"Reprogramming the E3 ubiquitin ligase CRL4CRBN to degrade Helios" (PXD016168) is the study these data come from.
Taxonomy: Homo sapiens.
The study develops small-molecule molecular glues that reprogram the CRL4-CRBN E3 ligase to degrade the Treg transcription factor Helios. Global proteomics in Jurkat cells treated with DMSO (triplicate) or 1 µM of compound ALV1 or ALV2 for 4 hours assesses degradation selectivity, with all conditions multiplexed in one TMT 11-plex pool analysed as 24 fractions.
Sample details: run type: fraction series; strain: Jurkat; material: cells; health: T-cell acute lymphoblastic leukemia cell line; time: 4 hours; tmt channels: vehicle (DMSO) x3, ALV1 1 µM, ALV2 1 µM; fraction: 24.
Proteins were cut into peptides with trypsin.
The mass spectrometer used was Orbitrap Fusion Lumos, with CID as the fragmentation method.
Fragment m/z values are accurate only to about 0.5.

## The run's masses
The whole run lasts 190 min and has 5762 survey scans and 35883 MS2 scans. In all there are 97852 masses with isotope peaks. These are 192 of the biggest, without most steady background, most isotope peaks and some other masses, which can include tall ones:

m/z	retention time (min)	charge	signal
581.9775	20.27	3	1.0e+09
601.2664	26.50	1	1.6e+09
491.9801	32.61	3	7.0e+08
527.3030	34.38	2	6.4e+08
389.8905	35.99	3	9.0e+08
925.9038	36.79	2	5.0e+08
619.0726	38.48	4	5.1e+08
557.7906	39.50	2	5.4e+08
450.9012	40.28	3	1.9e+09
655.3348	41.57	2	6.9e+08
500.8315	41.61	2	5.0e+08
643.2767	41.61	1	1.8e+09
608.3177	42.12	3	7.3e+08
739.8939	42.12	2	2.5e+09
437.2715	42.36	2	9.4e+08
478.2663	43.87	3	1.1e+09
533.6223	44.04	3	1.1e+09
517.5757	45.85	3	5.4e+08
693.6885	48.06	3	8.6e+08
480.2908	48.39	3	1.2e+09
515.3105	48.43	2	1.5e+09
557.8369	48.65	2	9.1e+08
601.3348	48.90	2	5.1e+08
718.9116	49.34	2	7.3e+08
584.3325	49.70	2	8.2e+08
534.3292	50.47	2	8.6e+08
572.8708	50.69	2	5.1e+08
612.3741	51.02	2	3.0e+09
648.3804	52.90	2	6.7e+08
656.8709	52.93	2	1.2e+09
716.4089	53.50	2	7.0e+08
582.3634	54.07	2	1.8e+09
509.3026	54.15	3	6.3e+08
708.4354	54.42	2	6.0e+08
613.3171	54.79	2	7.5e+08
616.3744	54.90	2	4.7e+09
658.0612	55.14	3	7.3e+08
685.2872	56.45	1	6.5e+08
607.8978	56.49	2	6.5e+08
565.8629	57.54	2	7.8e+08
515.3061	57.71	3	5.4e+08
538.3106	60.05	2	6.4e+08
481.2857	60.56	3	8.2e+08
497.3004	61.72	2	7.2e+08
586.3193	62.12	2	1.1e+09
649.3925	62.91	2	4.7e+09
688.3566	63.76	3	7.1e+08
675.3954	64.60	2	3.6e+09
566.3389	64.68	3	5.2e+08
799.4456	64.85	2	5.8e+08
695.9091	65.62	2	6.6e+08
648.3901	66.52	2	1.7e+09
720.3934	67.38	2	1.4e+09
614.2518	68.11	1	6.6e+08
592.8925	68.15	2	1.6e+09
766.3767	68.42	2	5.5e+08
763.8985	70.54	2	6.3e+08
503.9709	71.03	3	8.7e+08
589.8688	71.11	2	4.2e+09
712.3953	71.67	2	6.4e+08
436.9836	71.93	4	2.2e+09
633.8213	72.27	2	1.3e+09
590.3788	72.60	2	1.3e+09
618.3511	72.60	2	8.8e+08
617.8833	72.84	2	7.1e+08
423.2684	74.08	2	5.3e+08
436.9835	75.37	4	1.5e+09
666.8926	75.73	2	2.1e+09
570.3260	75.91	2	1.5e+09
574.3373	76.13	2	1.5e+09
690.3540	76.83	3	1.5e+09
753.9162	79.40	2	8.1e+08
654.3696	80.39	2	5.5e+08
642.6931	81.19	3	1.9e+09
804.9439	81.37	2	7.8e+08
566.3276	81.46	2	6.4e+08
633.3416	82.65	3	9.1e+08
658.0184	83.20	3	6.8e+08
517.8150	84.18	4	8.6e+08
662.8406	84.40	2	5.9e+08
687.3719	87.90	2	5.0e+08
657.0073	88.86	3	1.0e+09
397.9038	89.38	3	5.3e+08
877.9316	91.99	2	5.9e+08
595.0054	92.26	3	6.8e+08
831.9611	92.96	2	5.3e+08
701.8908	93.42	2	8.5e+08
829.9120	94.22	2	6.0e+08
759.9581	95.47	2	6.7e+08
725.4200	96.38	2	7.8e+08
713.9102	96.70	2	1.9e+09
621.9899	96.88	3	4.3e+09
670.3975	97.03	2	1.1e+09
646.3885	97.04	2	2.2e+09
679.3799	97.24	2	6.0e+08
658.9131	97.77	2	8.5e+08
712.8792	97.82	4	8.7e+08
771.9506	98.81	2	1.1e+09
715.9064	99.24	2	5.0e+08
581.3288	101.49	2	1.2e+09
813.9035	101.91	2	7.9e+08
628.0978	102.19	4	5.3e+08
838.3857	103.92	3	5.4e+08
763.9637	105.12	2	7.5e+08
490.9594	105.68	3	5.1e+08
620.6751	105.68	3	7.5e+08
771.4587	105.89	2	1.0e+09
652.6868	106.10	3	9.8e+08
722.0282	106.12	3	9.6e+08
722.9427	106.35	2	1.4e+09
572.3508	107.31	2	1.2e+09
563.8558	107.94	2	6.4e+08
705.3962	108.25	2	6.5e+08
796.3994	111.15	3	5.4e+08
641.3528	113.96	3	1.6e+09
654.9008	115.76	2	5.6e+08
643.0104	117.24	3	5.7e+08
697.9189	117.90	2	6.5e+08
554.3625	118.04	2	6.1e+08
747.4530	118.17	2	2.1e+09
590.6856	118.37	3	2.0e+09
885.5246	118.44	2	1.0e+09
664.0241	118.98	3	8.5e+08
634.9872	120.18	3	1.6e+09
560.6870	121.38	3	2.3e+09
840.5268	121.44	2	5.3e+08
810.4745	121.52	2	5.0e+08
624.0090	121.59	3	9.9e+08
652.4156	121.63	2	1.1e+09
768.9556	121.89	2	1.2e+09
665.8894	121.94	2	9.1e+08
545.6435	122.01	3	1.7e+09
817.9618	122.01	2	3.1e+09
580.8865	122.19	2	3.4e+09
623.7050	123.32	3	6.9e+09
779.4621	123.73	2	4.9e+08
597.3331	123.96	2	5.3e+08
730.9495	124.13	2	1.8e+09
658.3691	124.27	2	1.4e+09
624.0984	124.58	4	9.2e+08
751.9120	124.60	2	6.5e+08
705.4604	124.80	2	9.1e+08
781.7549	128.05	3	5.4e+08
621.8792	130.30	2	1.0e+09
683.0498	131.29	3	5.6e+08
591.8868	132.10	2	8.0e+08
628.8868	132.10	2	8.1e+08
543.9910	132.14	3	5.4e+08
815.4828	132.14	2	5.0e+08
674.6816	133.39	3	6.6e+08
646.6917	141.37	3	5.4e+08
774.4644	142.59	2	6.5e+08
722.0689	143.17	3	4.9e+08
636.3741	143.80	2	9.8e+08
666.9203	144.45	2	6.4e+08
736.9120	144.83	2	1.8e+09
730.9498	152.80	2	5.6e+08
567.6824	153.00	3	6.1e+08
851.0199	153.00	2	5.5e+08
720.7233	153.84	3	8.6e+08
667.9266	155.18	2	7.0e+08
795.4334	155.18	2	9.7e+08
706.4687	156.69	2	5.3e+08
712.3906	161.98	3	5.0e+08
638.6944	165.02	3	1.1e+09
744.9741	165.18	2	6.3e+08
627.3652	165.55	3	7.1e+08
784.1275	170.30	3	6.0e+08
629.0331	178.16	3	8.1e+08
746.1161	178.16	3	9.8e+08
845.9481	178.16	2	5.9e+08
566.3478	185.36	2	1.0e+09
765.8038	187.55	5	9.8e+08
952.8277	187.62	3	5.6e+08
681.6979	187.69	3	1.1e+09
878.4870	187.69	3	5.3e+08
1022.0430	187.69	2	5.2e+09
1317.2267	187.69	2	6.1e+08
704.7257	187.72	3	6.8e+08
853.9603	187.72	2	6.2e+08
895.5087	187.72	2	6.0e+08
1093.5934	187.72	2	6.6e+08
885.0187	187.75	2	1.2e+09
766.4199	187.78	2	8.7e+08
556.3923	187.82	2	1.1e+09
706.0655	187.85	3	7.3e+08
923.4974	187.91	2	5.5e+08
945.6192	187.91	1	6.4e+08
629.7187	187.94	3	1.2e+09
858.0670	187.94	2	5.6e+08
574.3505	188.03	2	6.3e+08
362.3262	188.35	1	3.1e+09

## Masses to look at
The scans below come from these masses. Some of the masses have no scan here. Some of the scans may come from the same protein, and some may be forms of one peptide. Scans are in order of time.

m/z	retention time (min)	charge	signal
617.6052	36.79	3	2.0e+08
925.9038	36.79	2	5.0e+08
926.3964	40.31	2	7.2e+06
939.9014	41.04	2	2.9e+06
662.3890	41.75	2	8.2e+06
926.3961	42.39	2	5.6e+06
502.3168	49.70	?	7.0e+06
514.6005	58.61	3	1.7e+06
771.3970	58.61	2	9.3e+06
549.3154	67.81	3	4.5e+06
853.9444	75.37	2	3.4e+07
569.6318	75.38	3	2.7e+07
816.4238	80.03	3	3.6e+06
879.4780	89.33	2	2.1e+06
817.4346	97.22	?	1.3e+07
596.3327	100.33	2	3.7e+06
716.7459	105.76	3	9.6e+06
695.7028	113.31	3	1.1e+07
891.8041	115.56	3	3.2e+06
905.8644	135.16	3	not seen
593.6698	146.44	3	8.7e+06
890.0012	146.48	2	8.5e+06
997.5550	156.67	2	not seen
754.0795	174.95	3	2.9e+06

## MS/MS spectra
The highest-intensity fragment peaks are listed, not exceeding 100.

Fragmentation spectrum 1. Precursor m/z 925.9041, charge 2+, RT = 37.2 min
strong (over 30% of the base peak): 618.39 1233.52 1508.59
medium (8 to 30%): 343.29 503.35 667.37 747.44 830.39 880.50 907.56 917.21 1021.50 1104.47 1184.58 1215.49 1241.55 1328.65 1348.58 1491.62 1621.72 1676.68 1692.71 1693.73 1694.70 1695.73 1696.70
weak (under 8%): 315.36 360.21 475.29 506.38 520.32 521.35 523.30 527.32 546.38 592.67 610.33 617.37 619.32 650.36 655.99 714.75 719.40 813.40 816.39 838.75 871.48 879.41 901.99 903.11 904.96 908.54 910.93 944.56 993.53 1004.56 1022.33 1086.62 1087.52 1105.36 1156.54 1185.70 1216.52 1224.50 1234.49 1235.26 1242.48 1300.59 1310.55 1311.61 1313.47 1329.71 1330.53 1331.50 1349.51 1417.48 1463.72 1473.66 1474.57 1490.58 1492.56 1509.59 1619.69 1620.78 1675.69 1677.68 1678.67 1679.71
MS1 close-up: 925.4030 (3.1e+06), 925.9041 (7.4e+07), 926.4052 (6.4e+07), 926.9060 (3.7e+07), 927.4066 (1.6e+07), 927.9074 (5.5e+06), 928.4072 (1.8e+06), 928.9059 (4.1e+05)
Best candidate: (tmt)-IC(cam)DEC(cam)NYGSYQGR
Reliability: 99%
Not ruled out: none found
Protein: PHD finger-like domain-containing protein 5A (PHF5A, Q7RTV0)
Explained peaks: a1 = 315.36, b1 = 343.29, y3 = 360.21, a2 = 475.29, b2 = 503.35, y4 = 523.30, y5 = 610.33, b3 = 618.39, b3 isotope = 619.32, y6-NH3 = 650.36, y6 = 667.37, a4 = 719.40, b4 = 747.44, y7 = 830.39, a5 = 879.41, b5 = 907.56, b5 isotope = 908.54, prec-H2O++ = 917.21, y8 = 944.56, a6 = 993.53, b6 = 1021.50, b6 isotope = 1022.33, y9 = 1104.47, y9 isotope = 1105.36, a7 = 1156.54, b7 = 1184.58, b7 isotope = 1185.70, y10-H2O = 1215.49, y10 = 1233.52, y10 isotope = 1234.49, b8 = 1241.55, b8 isotope = 1242.48, b9-H2O = 1310.55, b9 = 1328.65, b9 isotope = 1329.71, y11-H2O = 1330.53, y11 = 1348.58, y11 isotope = 1349.51, b10-H2O = 1473.66, y12-H2O = 1490.58, b10 = 1491.62, b10 isotope = 1492.56, y12 = 1508.59, y12 isotope = 1509.59, b11 = 1619.69, b11 isotope = 1620.78, b12 = 1676.68, b12 isotope = 1677.68

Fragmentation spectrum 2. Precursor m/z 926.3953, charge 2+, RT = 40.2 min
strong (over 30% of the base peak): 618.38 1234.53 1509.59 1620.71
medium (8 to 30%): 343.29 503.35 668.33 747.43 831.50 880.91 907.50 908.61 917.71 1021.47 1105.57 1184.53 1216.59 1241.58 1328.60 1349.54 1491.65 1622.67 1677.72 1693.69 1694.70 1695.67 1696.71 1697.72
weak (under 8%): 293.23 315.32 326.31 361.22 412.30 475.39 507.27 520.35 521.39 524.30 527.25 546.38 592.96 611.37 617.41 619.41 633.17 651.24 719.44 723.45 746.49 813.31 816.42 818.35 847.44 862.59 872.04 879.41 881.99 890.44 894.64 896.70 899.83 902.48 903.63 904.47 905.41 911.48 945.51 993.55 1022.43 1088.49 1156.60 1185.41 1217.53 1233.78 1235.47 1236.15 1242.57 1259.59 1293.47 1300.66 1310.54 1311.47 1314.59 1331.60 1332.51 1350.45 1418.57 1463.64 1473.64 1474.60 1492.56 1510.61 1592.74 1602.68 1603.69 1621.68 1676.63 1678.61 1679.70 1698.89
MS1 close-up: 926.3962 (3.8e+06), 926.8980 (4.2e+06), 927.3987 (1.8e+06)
Compared with scan 1, the neutral mass is about 0.98 Da heavier. The peaks in common include that scan's b3, b4, b5, b6, b7, b8, b9 and b10.
Best candidate: (tmt)-IC(cam)DEC(cam)NYGSYQ(deam)GR
Reliability: 99%
Not ruled out: none found
Protein: PHD finger-like domain-containing protein 5A (PHF5A, Q7RTV0)
Explained peaks: a1 = 315.32, b1 = 343.29, y3 = 361.22, a2 = 475.39, b2 = 503.35, y4 = 524.30, y5 = 611.37, b3 = 618.38, b3 isotope = 619.41, y6-NH3 = 651.24, y6 = 668.33, a4 = 719.44, b4 = 747.43, y7 = 831.50, a5 = 879.41, b5-NH3 = 890.44, b5 = 907.50, prec-H2O++ = 917.71, y8 = 945.51, a6 = 993.55, b6 = 1021.47, b6 isotope = 1022.43, y9-NH3 = 1088.49, y9 = 1105.57, a7 = 1156.60, b7 = 1184.53, b7 isotope = 1185.41, y10-H2O = 1216.59, y10 = 1234.53, y10 isotope = 1235.47, b8 = 1241.58, b8 isotope = 1242.57, b9-H2O = 1310.54, b9 = 1328.60, y11-H2O = 1331.60, y11 = 1349.54, y11 isotope = 1350.45, a10 = 1463.64, b10-H2O = 1473.64, b10 = 1491.65, y12 = 1509.59, y12 isotope = 1510.61, a11 = 1592.74, b11-H2O = 1602.68, b11-NH3 = 1603.69, b11 = 1620.71, b11 isotope = 1621.68, b12 = 1677.72, b12 isotope = 1678.61

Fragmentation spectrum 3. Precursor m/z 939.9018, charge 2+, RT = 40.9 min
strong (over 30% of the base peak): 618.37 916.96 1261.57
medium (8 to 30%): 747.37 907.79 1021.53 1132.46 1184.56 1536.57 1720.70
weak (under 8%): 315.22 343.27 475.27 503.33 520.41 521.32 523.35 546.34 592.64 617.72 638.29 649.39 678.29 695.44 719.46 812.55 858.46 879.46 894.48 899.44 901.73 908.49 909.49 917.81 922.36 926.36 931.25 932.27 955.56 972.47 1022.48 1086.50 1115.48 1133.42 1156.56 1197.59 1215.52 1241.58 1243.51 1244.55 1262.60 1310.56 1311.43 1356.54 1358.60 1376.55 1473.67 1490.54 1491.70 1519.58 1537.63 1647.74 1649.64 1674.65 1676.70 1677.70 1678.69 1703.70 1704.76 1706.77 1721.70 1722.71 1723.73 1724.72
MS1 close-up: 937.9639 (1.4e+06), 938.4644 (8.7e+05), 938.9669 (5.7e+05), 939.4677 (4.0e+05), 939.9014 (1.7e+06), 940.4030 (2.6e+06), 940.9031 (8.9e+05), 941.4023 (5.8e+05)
Relative to scan 1, the neutral mass is about 28.00 Da heavier. The peaks in common include scan 1's b2, b3, b4, b6, b7, b8 and y4. Shifted by that mass: scan 1's b11 to 1647.74, b12 to 1704.76, y6 to 695.44, y7 to 858.46, y8 to 972.47.
Best candidate: (tmt)-IC(cam)DEC(cam)NYGS(fo)YQGR
Reliability: 80%
Not ruled out: none found
Protein: PHD finger-like domain-containing protein 5A (PHF5A, Q7RTV0), if the peptide is right
Explained peaks: a1 = 315.22, b2 = 503.33, y4 = 523.35, b3 = 618.37, y6 = 695.44, a4 = 719.46, b4 = 747.37, y7 = 858.46, y8 = 972.47, b6 = 1021.53, b6 isotope = 1022.48, y9 = 1132.46, y9 isotope = 1133.42, a7 = 1156.56, b7 = 1184.56, b8 = 1241.58, y10-H2O = 1243.51, y10 = 1261.57, y10 isotope = 1262.60, y11 = 1376.55, y12 = 1536.57, y12 isotope = 1537.63, b11 = 1647.74, b12 = 1704.76

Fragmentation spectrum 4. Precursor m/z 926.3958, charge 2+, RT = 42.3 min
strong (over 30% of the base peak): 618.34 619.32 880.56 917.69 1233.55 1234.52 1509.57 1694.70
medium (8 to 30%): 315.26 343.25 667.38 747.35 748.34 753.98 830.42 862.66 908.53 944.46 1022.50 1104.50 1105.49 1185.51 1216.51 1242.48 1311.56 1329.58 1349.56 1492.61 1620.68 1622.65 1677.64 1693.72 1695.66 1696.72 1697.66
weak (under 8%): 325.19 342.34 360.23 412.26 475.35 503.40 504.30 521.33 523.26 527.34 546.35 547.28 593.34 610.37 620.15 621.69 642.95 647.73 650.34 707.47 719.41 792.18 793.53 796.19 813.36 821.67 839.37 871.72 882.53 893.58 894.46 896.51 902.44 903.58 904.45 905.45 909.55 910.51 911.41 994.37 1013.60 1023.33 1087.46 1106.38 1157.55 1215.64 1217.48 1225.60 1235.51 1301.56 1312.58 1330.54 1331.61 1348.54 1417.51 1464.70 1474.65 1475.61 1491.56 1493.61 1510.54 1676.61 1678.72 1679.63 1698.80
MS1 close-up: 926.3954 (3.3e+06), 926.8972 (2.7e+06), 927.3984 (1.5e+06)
Best candidate: (tmt)-IC(cam)DEC(cam)N(deam)YGSYQGR
Reliability: 30%
Not ruled out: none found
Protein: PHD finger-like domain-containing protein 5A (PHF5A, Q7RTV0), if the peptide is right
Explained peaks: a1 = 315.26, b1 = 343.25, y3 = 360.23, a2 = 475.35, b2 = 503.40, y4 = 523.26, y5-NH3 = 593.34, y5 = 610.37, b3 = 618.34, y6-NH3 = 650.34, y6 = 667.38, a4 = 719.41, b4 = 747.35, b4 isotope = 748.34, y7-NH3 = 813.36, y7 = 830.42, prec-H2O++ = 917.69, b6 = 1022.50, b6 isotope = 1023.33, y9-H2O = 1087.46, y9 = 1105.49, y9 isotope = 1106.38, a7 = 1157.55, b7 = 1185.51, y10-H2O = 1216.51, y10 = 1234.52, y10 isotope = 1235.51, b8 = 1242.48, a9 = 1301.56, b9-H2O = 1311.56, b9 = 1329.58, b9 isotope = 1330.54, y11-H2O = 1331.61, y11 = 1349.56, b10-H2O = 1474.65, y12-H2O = 1491.56, b10 = 1492.61, b10 isotope = 1493.61, y12 = 1509.57, y12 isotope = 1510.54, b11 = 1620.68, b12 = 1677.64, b12 isotope = 1678.72

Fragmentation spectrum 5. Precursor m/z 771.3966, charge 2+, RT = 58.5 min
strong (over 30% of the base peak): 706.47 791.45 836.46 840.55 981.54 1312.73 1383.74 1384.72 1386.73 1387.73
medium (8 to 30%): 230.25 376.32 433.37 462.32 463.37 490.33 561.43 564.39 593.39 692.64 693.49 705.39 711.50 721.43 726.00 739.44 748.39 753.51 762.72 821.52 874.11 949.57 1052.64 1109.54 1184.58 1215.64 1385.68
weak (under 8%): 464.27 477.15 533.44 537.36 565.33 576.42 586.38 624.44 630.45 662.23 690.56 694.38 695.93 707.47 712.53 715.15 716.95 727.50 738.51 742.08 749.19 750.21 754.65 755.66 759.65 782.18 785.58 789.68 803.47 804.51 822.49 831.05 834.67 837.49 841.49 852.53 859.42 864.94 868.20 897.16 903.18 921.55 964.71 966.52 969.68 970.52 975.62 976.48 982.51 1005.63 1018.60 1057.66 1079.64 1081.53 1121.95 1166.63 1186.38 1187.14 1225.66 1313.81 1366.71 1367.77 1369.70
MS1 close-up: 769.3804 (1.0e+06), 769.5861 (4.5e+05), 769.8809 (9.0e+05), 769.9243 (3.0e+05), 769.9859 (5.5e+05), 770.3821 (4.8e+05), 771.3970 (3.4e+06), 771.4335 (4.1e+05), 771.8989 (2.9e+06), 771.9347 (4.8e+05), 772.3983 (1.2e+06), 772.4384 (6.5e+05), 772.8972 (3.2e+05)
Best candidate: (tmt)-PYAC(cam)DIC(cam)GK(tmt)
Reliability: 95%
Not ruled out: (tmt)-PYAC(cam)EVC(cam)GK(tmt) 5%
More than one sequence is compatible with the scan.
Protein: Zinc finger protein ubi-d4 (DPF2, Q92785)
Explained peaks (first sequence): y1 = 376.32, y2 = 433.37, a2 = 462.32, b2 = 490.33, a3 = 533.44, b3 = 561.43, y3-NH3 = 576.42, y3 = 593.39, y4 = 706.47, y4 isotope = 707.47, b4 = 721.43, prec-H2O++ = 762.72, y5-H2O = 803.47, y5 = 821.52, y5 isotope = 822.49, b5 = 836.46, b5 isotope = 837.49, a6 = 921.55, b6 = 949.57, y6 = 981.54, y6 isotope = 982.51, y7 = 1052.64, a7 = 1081.53, b7 = 1109.54, b8 = 1166.63, y8 = 1215.64

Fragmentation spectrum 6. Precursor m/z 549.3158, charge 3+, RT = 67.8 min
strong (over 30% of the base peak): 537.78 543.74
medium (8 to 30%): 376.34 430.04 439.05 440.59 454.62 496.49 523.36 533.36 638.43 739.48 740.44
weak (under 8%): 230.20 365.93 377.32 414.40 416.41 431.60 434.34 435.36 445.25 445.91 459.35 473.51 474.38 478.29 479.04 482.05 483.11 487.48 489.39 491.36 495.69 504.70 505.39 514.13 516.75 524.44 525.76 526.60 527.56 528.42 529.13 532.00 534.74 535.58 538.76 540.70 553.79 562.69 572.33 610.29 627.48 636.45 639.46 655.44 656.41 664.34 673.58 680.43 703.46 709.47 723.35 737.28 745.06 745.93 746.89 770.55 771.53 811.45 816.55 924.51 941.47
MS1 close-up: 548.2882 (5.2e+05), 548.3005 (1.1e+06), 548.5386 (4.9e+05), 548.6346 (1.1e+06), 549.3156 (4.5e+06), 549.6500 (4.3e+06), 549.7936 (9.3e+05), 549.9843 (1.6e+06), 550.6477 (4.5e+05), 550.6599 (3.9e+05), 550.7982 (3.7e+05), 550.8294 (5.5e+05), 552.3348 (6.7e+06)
Best candidate: (tmt)-AILQN(deam)HTDFK(tmt)
Reliability: 50%
Not ruled out: (tmt)-AILQ(deam)NHTDFK(tmt) 45%
The site of the modification is ambiguous.
Protein: Histone-arginine methyltransferase CARM1 (CARM1, Q86X55)
Explained peaks (first sequence): y1 = 376.34, y1 isotope = 377.32, y5-H2O++ = 430.04, y5++ = 439.05, b6++ = 454.62, y6++ = 496.49, y2 = 523.36, b3 = 527.56, prec-H2O+++ = 543.74, y3 = 638.43, b4 = 655.44, y4 = 739.48, b5 = 770.55

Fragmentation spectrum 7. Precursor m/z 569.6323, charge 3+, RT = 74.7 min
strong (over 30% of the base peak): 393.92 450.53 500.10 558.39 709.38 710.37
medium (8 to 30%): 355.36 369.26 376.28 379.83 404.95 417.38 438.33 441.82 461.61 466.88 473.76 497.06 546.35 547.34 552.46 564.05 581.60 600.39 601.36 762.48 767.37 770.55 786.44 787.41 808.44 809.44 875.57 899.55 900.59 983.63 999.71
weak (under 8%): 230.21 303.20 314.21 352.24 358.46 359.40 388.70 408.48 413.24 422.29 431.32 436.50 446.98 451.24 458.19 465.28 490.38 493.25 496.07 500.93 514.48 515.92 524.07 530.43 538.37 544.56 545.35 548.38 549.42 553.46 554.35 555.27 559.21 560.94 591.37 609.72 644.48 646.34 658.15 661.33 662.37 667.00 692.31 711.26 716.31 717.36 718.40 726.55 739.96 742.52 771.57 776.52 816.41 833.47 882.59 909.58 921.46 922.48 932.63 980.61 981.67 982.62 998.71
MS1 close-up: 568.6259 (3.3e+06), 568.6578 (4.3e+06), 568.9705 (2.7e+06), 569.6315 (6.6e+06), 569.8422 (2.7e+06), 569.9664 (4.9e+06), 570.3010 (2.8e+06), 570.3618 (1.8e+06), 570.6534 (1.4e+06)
Best candidate: (tmt)-NQQWLVYDQQR
Reliability: 99%
Not ruled out: none found
Protein: Centrosomal protein of 55 kDa (CEP55, Q53EZ4)
Explained peaks: y2 = 303.20, y5++ = 355.36, b4++ = 393.92, y6++ = 404.95, y3-H2O = 413.24, y3 = 431.32, b5++ = 450.53, y7++ = 461.61, b6++ = 500.10, y4 = 546.35, prec-H2O+++ = 564.05, b7++ = 581.60, b3 = 600.39, y5 = 709.38, b4 = 786.44, y6 = 808.44, b5 = 899.55, y7 = 921.46, b6 = 998.71

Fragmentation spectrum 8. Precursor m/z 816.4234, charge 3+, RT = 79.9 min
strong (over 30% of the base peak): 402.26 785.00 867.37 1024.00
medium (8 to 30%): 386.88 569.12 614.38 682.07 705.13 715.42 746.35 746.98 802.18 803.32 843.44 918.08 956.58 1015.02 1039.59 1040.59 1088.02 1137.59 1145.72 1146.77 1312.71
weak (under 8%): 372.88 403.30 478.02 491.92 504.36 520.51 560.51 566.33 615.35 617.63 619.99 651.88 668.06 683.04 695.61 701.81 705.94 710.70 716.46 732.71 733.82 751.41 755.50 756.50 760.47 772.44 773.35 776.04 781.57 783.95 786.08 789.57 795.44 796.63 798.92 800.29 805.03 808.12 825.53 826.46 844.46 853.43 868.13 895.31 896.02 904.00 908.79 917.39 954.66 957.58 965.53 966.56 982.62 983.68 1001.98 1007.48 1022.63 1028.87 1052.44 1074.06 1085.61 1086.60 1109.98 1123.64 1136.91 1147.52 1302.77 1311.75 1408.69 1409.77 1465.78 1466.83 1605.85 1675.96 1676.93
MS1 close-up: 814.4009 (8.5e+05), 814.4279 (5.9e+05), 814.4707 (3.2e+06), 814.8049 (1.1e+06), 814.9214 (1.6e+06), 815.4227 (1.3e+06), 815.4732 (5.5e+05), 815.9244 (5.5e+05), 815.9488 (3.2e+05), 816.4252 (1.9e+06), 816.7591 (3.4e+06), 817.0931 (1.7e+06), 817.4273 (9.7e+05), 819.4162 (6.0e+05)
Best candidate: (tmt)-C(cam)RPEPLGPPEELQTPDGAVR
Reliability: 99%
Not ruled out: none found
Protein: Tigger transposable element-derived protein 5 (TIGD5, Q53EQ6)
Explained peaks: b4++ = 386.88, y4 = 402.26, y4 isotope = 403.30, b8++ = 569.12, y6 = 614.38, b10++ = 682.07, y13++ = 705.13, y7 = 715.42, y7 isotope = 716.46, b11++ = 746.35, b4 = 772.44, b12++ = 803.32, y8-NH3 = 826.46, y8 = 843.44, y8 isotope = 844.46, b13++ = 867.37, y9 = 956.58, b6-NH3 = 965.53, b6-NH3 isotope = 966.56, b6 = 982.62, b6 isotope = 983.68, b16++ = 1024.00, b7 = 1039.59, b7 isotope = 1040.59, y10 = 1085.61, y10 isotope = 1086.60, b18++ = 1088.02, y12 = 1311.75, y13 = 1408.69, y13 isotope = 1409.77, y14 = 1465.78, y14 isotope = 1466.83, y16 = 1675.96

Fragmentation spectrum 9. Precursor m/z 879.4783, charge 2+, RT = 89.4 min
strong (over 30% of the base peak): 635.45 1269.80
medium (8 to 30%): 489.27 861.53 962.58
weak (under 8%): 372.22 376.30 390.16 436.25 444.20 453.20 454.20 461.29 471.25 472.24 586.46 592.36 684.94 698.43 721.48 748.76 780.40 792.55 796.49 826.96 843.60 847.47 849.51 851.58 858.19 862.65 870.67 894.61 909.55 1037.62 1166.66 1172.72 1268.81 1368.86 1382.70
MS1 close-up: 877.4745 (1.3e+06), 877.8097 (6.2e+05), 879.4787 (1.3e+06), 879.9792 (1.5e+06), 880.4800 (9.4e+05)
Best candidate: SSSQVPPILQETDK(tmt)
Reliability: 99%
Not ruled out: none found
Protein: Protein LYRIC (MTDH, Q86UE4)
Explained peaks: y1 = 376.30, b5-H2O = 471.25, b5-NH3 = 472.24, b5 = 489.27, y3 = 592.36, y9++ = 635.45, y10++ = 684.94, y4 = 721.48, y12++ = 792.55, b8 = 796.49, y5 = 849.51, b9 = 909.55, y6 = 962.58, b10 = 1037.62, b11 = 1166.66, y8 = 1172.72, y9 = 1269.80, b13 = 1382.70

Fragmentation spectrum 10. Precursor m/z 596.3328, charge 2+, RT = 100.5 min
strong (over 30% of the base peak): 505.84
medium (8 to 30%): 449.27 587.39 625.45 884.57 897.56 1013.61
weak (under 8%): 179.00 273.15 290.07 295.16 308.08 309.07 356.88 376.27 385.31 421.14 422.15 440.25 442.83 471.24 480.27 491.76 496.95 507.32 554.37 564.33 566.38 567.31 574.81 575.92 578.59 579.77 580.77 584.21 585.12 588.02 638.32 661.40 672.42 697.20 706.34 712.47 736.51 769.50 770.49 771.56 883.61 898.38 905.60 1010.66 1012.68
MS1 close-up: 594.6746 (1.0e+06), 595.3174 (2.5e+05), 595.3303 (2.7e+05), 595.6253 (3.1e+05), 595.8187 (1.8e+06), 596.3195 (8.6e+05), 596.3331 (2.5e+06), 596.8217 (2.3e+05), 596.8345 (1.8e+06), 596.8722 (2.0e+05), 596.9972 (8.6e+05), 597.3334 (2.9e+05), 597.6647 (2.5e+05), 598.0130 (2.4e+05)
Best candidate: (tmt)-GPGLASGQLY
Reliability: 99%
Not ruled out: none found
Protein: Zinc finger protein ubi-d4 (DPF2, Q92785)
Explained peaks: y2 = 295.16, y4 = 480.27, b4 = 554.37, y5 = 567.31, prec-H2O++ = 587.39, b5 = 625.45, y6 = 638.32, b6 = 712.47, b7 = 769.50, b8 = 897.56, b8 isotope = 898.38, b9 = 1010.66

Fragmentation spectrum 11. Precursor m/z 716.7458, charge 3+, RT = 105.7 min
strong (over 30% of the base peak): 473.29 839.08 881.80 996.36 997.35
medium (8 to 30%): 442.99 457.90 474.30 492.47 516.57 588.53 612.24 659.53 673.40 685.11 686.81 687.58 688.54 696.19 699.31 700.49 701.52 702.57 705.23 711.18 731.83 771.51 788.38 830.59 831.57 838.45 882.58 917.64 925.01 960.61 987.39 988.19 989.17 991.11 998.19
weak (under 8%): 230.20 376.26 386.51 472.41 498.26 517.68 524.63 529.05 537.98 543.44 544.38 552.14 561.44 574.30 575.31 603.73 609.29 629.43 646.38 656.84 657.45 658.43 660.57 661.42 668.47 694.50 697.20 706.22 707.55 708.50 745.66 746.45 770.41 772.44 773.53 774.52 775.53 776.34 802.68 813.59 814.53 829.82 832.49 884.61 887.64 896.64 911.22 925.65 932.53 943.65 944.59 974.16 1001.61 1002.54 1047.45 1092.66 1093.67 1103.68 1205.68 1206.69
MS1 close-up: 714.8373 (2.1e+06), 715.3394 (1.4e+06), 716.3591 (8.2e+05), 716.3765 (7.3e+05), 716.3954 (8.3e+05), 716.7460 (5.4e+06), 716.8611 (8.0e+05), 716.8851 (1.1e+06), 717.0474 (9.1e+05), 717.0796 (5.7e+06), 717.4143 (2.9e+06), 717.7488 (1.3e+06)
Best candidate: (tmt)-AGDTLSGTC(cam)LLIANK(tmt)R
Reliability: 99%
Not ruled out: none found
Protein: Histone-arginine methyltransferase CARM1 (CARM1, Q86X55)
Explained peaks: b8-H2O++ = 457.90, b3 = 473.29, b3 isotope = 474.30, b4 = 574.30, y3 = 646.38, y9++ = 659.53, b5 = 687.58, y4-NH3 = 700.49, y4-NH3 isotope = 701.52, y11++ = 731.83, b6 = 774.52, y12++ = 788.38, y5 = 830.59, y13++ = 838.45, y15++ = 925.01, b8 = 932.53, y6 = 943.65, y6 isotope = 944.59, b9 = 1092.66, b10 = 1205.68

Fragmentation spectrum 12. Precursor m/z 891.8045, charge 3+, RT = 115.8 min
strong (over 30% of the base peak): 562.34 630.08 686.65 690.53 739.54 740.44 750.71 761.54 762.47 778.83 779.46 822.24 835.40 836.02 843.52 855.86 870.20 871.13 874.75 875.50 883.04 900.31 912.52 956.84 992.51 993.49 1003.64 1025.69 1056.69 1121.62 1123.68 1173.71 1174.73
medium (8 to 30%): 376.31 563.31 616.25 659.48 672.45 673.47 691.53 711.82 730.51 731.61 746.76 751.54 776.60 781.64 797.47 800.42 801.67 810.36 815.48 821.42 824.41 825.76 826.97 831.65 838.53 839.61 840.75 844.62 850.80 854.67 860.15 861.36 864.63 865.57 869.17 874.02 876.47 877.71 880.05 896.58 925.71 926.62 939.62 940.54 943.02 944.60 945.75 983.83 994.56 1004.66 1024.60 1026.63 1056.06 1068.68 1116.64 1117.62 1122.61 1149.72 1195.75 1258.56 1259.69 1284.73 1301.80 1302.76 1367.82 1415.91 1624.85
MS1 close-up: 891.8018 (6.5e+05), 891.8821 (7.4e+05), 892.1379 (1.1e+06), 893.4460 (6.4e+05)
Best candidate: (tmt)-TFQEEEQHLQGLEIAQGEK(tmt) at M+1
Reliability: 90%
Not ruled out: none found
Protein: E3 ubiquitin-protein ligase RNF8 (RNF8, O76064)
Explained peaks: y1 = 376.31, y3 = 562.34, y3 isotope = 563.31, b8++ = 630.08, y4-H2O = 672.45, b9++ = 686.65, y4 = 690.53, y4 isotope = 691.53, b10++ = 750.71, y5 = 761.54, y5 isotope = 762.47, y12++ = 776.60, b11++ = 778.83, b12++ = 835.40, y13++ = 840.75, b5 = 864.63, b5 isotope = 865.57, y6 = 874.75, b13++ = 900.31, b14++ = 956.84, y7 = 1003.64, y7 isotope = 1004.66, b16++ = 1056.06, y8 = 1116.64, y8 isotope = 1117.62, b7 = 1121.62, b7 isotope = 1122.61, y9 = 1173.71, y10-NH3 = 1284.73, y10 = 1301.80, y10 isotope = 1302.76

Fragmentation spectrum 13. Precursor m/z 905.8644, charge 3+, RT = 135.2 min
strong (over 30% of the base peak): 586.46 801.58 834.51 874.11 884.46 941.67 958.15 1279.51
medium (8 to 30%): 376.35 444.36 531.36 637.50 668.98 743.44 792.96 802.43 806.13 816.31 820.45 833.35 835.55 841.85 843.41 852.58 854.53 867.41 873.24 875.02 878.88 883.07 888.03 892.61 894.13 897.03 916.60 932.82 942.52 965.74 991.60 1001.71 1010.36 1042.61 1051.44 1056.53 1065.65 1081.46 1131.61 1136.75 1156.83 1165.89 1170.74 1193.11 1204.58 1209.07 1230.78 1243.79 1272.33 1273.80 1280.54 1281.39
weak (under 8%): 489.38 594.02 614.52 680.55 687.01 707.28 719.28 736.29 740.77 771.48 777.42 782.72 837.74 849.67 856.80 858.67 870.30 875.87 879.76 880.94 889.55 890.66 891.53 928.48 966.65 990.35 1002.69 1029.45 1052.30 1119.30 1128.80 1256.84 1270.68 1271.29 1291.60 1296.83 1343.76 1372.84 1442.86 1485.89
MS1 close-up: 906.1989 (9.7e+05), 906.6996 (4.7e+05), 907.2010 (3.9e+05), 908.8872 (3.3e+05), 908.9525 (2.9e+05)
Best candidate: (tmt)-TISTSDPAEVLVK(tmt)N(deam)SQPIK(tmt)
Reliability: 98%
Not ruled out: none found
Protein: Protein LYRIC (MTDH, Q86UE4)
Explained peaks: y1 = 376.35, b2 = 444.36, y2 = 489.38, b3 = 531.36, y3 = 586.46, b4-H2O = 614.52, y7++ = 637.50, y8++ = 687.01, y9++ = 743.44, y10++ = 792.96, y5 = 801.58, y5 isotope = 802.43, b6 = 834.51, b6 isotope = 835.55, y6 = 916.60, y13-H2O++ = 932.82, y13++ = 941.67, b14++ = 958.15, b15++ = 1001.71, y15++ = 1042.61, b16++ = 1065.65, b9 = 1131.61, y17++ = 1136.75, b18++ = 1170.74, y18++ = 1193.11, b10 = 1230.78, y7-NH3 = 1256.84, y7 = 1273.80, b11 = 1343.76, y8 = 1372.84, b12 = 1442.86, y9 = 1485.89

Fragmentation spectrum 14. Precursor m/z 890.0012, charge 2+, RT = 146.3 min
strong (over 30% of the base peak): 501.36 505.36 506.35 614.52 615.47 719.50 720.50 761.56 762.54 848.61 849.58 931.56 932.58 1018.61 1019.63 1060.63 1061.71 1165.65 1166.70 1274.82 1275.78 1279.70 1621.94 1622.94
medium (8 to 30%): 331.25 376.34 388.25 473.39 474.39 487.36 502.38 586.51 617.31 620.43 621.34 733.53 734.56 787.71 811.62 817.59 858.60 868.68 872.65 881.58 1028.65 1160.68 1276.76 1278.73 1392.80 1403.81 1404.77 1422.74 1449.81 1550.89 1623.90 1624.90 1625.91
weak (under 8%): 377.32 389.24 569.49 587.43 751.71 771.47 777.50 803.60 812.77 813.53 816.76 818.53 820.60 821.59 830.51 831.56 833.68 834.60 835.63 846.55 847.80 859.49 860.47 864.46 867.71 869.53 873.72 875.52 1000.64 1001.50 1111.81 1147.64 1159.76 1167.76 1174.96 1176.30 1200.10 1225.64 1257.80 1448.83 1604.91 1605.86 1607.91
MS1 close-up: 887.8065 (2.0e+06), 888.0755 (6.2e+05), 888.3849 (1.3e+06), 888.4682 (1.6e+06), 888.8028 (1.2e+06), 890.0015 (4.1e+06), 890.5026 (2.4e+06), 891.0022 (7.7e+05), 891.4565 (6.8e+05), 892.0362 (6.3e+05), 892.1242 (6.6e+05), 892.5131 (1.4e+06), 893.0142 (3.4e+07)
Best candidate: (tmt)-TGLLFSPDVDEK(tmt)
Reliability: 99%
Not ruled out: none found
Protein: Rho GTPase-activating protein 11A (ARHGAP11A, Q6P4F7)
Explained peaks: b1 = 331.25, y1 = 376.34, y1 isotope = 377.32, b2 = 388.25, b2 isotope = 389.24, a3 = 473.39, y2-H2O = 487.36, b3 = 501.36, b3 isotope = 502.38, y2 = 505.36, y2 isotope = 506.35, a4 = 586.51, b4 = 614.52, y3 = 620.43, y3 isotope = 621.34, y4 = 719.50, y4 isotope = 720.50, a5 = 733.53, b5 = 761.56, y5-NH3 = 817.59, y5-NH3 isotope = 818.53, a6 = 820.60, b6-H2O = 830.51, y5 = 834.60, b6 = 848.61, y6 = 931.56, y7-H2O = 1000.64, y7-NH3 = 1001.50, y7 = 1018.61, b8 = 1060.63, y8-H2O = 1147.64, b9 = 1159.76, y8 = 1165.65, b10 = 1274.82, y9 = 1278.73, b11 = 1403.81, y11 = 1448.83

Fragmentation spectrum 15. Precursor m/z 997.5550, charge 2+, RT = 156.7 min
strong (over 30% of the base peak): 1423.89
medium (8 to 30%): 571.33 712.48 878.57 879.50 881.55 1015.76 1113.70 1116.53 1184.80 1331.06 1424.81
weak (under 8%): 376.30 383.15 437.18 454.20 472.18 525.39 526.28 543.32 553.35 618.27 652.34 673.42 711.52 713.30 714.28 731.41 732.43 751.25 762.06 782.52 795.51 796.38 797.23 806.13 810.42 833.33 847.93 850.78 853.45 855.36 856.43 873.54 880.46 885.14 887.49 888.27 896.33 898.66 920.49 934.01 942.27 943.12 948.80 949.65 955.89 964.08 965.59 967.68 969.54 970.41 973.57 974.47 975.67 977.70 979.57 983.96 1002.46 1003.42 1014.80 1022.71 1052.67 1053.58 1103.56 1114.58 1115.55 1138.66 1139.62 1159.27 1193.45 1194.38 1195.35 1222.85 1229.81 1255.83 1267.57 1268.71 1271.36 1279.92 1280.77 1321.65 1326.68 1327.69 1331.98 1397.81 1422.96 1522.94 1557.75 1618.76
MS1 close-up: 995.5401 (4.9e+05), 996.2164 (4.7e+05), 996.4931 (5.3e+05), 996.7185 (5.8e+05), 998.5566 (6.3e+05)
Best candidate: EEAAAVPAAAPDDLALLK(tmt)
Reliability: 99%
Not ruled out: none found
Protein: Protein LYRIC (MTDH, Q86UE4)
Explained peaks: y1 = 376.30, b4-H2O = 383.15, b5-H2O = 454.20, b5 = 472.18, a6 = 543.32, b6-H2O = 553.35, b6 = 571.33, y4 = 673.42, y12++ = 712.48, y13++ = 762.06, b9 = 810.42, b10 = 881.55, y8 = 1113.70, y8 isotope = 1114.58, y9 = 1184.80, y10 = 1255.83, b14 = 1321.65, y12 = 1423.89, y12 isotope = 1424.81, y13 = 1522.94, b17 = 1618.76

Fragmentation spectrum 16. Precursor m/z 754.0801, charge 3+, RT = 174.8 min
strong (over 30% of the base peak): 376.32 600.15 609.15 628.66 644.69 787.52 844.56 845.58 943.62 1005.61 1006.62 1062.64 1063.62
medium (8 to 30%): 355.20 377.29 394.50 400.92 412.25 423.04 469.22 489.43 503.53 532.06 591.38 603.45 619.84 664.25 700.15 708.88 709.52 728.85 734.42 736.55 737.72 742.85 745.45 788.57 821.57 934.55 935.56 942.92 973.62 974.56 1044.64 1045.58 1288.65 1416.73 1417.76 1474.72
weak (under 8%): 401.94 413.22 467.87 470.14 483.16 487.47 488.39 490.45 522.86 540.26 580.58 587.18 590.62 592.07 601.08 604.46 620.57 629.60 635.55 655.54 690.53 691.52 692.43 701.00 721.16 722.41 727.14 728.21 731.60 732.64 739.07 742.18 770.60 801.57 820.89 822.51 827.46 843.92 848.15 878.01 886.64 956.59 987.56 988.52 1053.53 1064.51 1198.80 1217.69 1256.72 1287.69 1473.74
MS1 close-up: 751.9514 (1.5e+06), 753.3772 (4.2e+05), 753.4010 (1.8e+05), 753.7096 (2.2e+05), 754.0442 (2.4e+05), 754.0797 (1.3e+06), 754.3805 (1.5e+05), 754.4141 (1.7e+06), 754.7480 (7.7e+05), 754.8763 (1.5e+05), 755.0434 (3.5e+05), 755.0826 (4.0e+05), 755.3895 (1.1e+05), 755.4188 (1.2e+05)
Best candidate: (tmt)-FSLDELAGPGAEGPSNLK(tmt)
Reliability: 99%
Not ruled out: none found
Protein: E3 ubiquitin-protein ligase RNF8 (RNF8, O76064)
Explained peaks: y1 = 376.32, y5++ = 394.50, y6++ = 423.04, y7++ = 487.47, y2 = 489.43, y2 isotope = 490.45, b7++ = 503.53, b8++ = 532.06, y10++ = 600.15, y3 = 603.45, y3 isotope = 604.46, b10++ = 609.15, y11-NH3++ or y11-H2O++ = 619.84, y11++ = 628.66, b11++ = 644.69, y12++ = 664.25, y4 = 690.53, b12-H2O++ = 700.15, b12++ = 708.88, b13++ = 737.72, y5 = 787.52, y5 isotope = 788.57, b5 = 821.57, b5 isotope = 822.51, y6 = 844.56, y6 isotope = 845.58, b16++ = 886.64, b6 = 934.55, b6 isotope = 935.56, b17++ or y17++ = 942.92, y7-NH3 = 956.59, y7 = 973.62, b7-H2O = 987.56, b7 = 1005.61, y8 = 1044.64, b8 = 1062.64, y10 = 1198.80, b11 = 1287.69, b12 = 1416.73, b13 = 1473.74

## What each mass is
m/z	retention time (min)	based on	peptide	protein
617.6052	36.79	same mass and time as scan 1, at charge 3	(tmt)-IC(cam)DEC(cam)NYGSYQGR	PHF5A
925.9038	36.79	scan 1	(tmt)-IC(cam)DEC(cam)NYGSYQGR	PHF5A
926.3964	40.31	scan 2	(tmt)-IC(cam)DEC(cam)NYGSYQ(deam)GR	PHF5A
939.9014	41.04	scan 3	(tmt)-IC(cam)DEC(cam)NYGS(fo)YQGR (uncertain)	PHF5A, if the peptide is right
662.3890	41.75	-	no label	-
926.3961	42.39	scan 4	(tmt)-IC(cam)DEC(cam)N(deam)YGSYQGR (only a guess)	PHF5A, if the peptide is right
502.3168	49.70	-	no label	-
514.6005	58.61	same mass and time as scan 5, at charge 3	(tmt)-PYAC(cam)DIC(cam)GK(tmt)	DPF2
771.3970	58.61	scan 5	(tmt)-PYAC(cam)DIC(cam)GK(tmt)	DPF2
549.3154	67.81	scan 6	(tmt)-AILQN(deam)HTDFK(tmt) (site uncertain)	CARM1
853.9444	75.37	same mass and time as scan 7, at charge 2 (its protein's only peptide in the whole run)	(tmt)-NQQWLVYDQQR	CEP55 (rests on one peptide)
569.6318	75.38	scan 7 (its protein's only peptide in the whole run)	(tmt)-NQQWLVYDQQR	CEP55 (rests on one peptide)
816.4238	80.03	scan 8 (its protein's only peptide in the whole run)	(tmt)-C(cam)RPEPLGPPEELQTPDGAVR	TIGD5 (rests on one peptide)
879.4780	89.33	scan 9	SSSQVPPILQETDK(tmt)	MTDH
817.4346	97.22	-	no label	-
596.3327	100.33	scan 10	(tmt)-GPGLASGQLY	DPF2
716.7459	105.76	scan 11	(tmt)-AGDTLSGTC(cam)LLIANK(tmt)R	CARM1
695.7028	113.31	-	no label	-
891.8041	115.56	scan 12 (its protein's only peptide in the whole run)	(tmt)-TFQEEEQHLQGLEIAQGEK(tmt) at M+1	RNF8 (rests on one peptide)
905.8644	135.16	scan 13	(tmt)-TISTSDPAEVLVK(tmt)N(deam)SQPIK(tmt)	MTDH
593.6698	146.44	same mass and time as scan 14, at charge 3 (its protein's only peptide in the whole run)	(tmt)-TGLLFSPDVDEK(tmt)	ARHGAP11A (rests on one peptide)
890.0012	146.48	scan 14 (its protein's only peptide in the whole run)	(tmt)-TGLLFSPDVDEK(tmt)	ARHGAP11A (rests on one peptide)
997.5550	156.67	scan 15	EEAAAVPAAAPDDLALLK(tmt)	MTDH
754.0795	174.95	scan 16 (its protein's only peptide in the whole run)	(tmt)-FSLDELAGPGAEGPSNLK(tmt)	RNF8 (rests on one peptide)

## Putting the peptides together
- Scans 5 and 10: 2 peptides of Zinc finger protein ubi-d4 (DPF2, Q92785). These scans cover residues 63-72 and 208-216 of its 391 residues.
- Scans 6 and 11: 2 peptides of Histone-arginine methyltransferase CARM1 (CARM1, Q86X55). These scans cover residues 175-184 and 430-445 of its 608 residues.
- Scans 9, 13 and 15: 3 peptides of Protein LYRIC (MTDH, Q86UE4). These scans cover residues 90-107, 492-510 and 532-545 of its 582 residues.
- Scans 12 and 16: 2 peptides of E3 ubiquitin-protein ligase RNF8 (RNF8, O76064). These scans cover residues 156-173 and 316-334 of its 485 residues.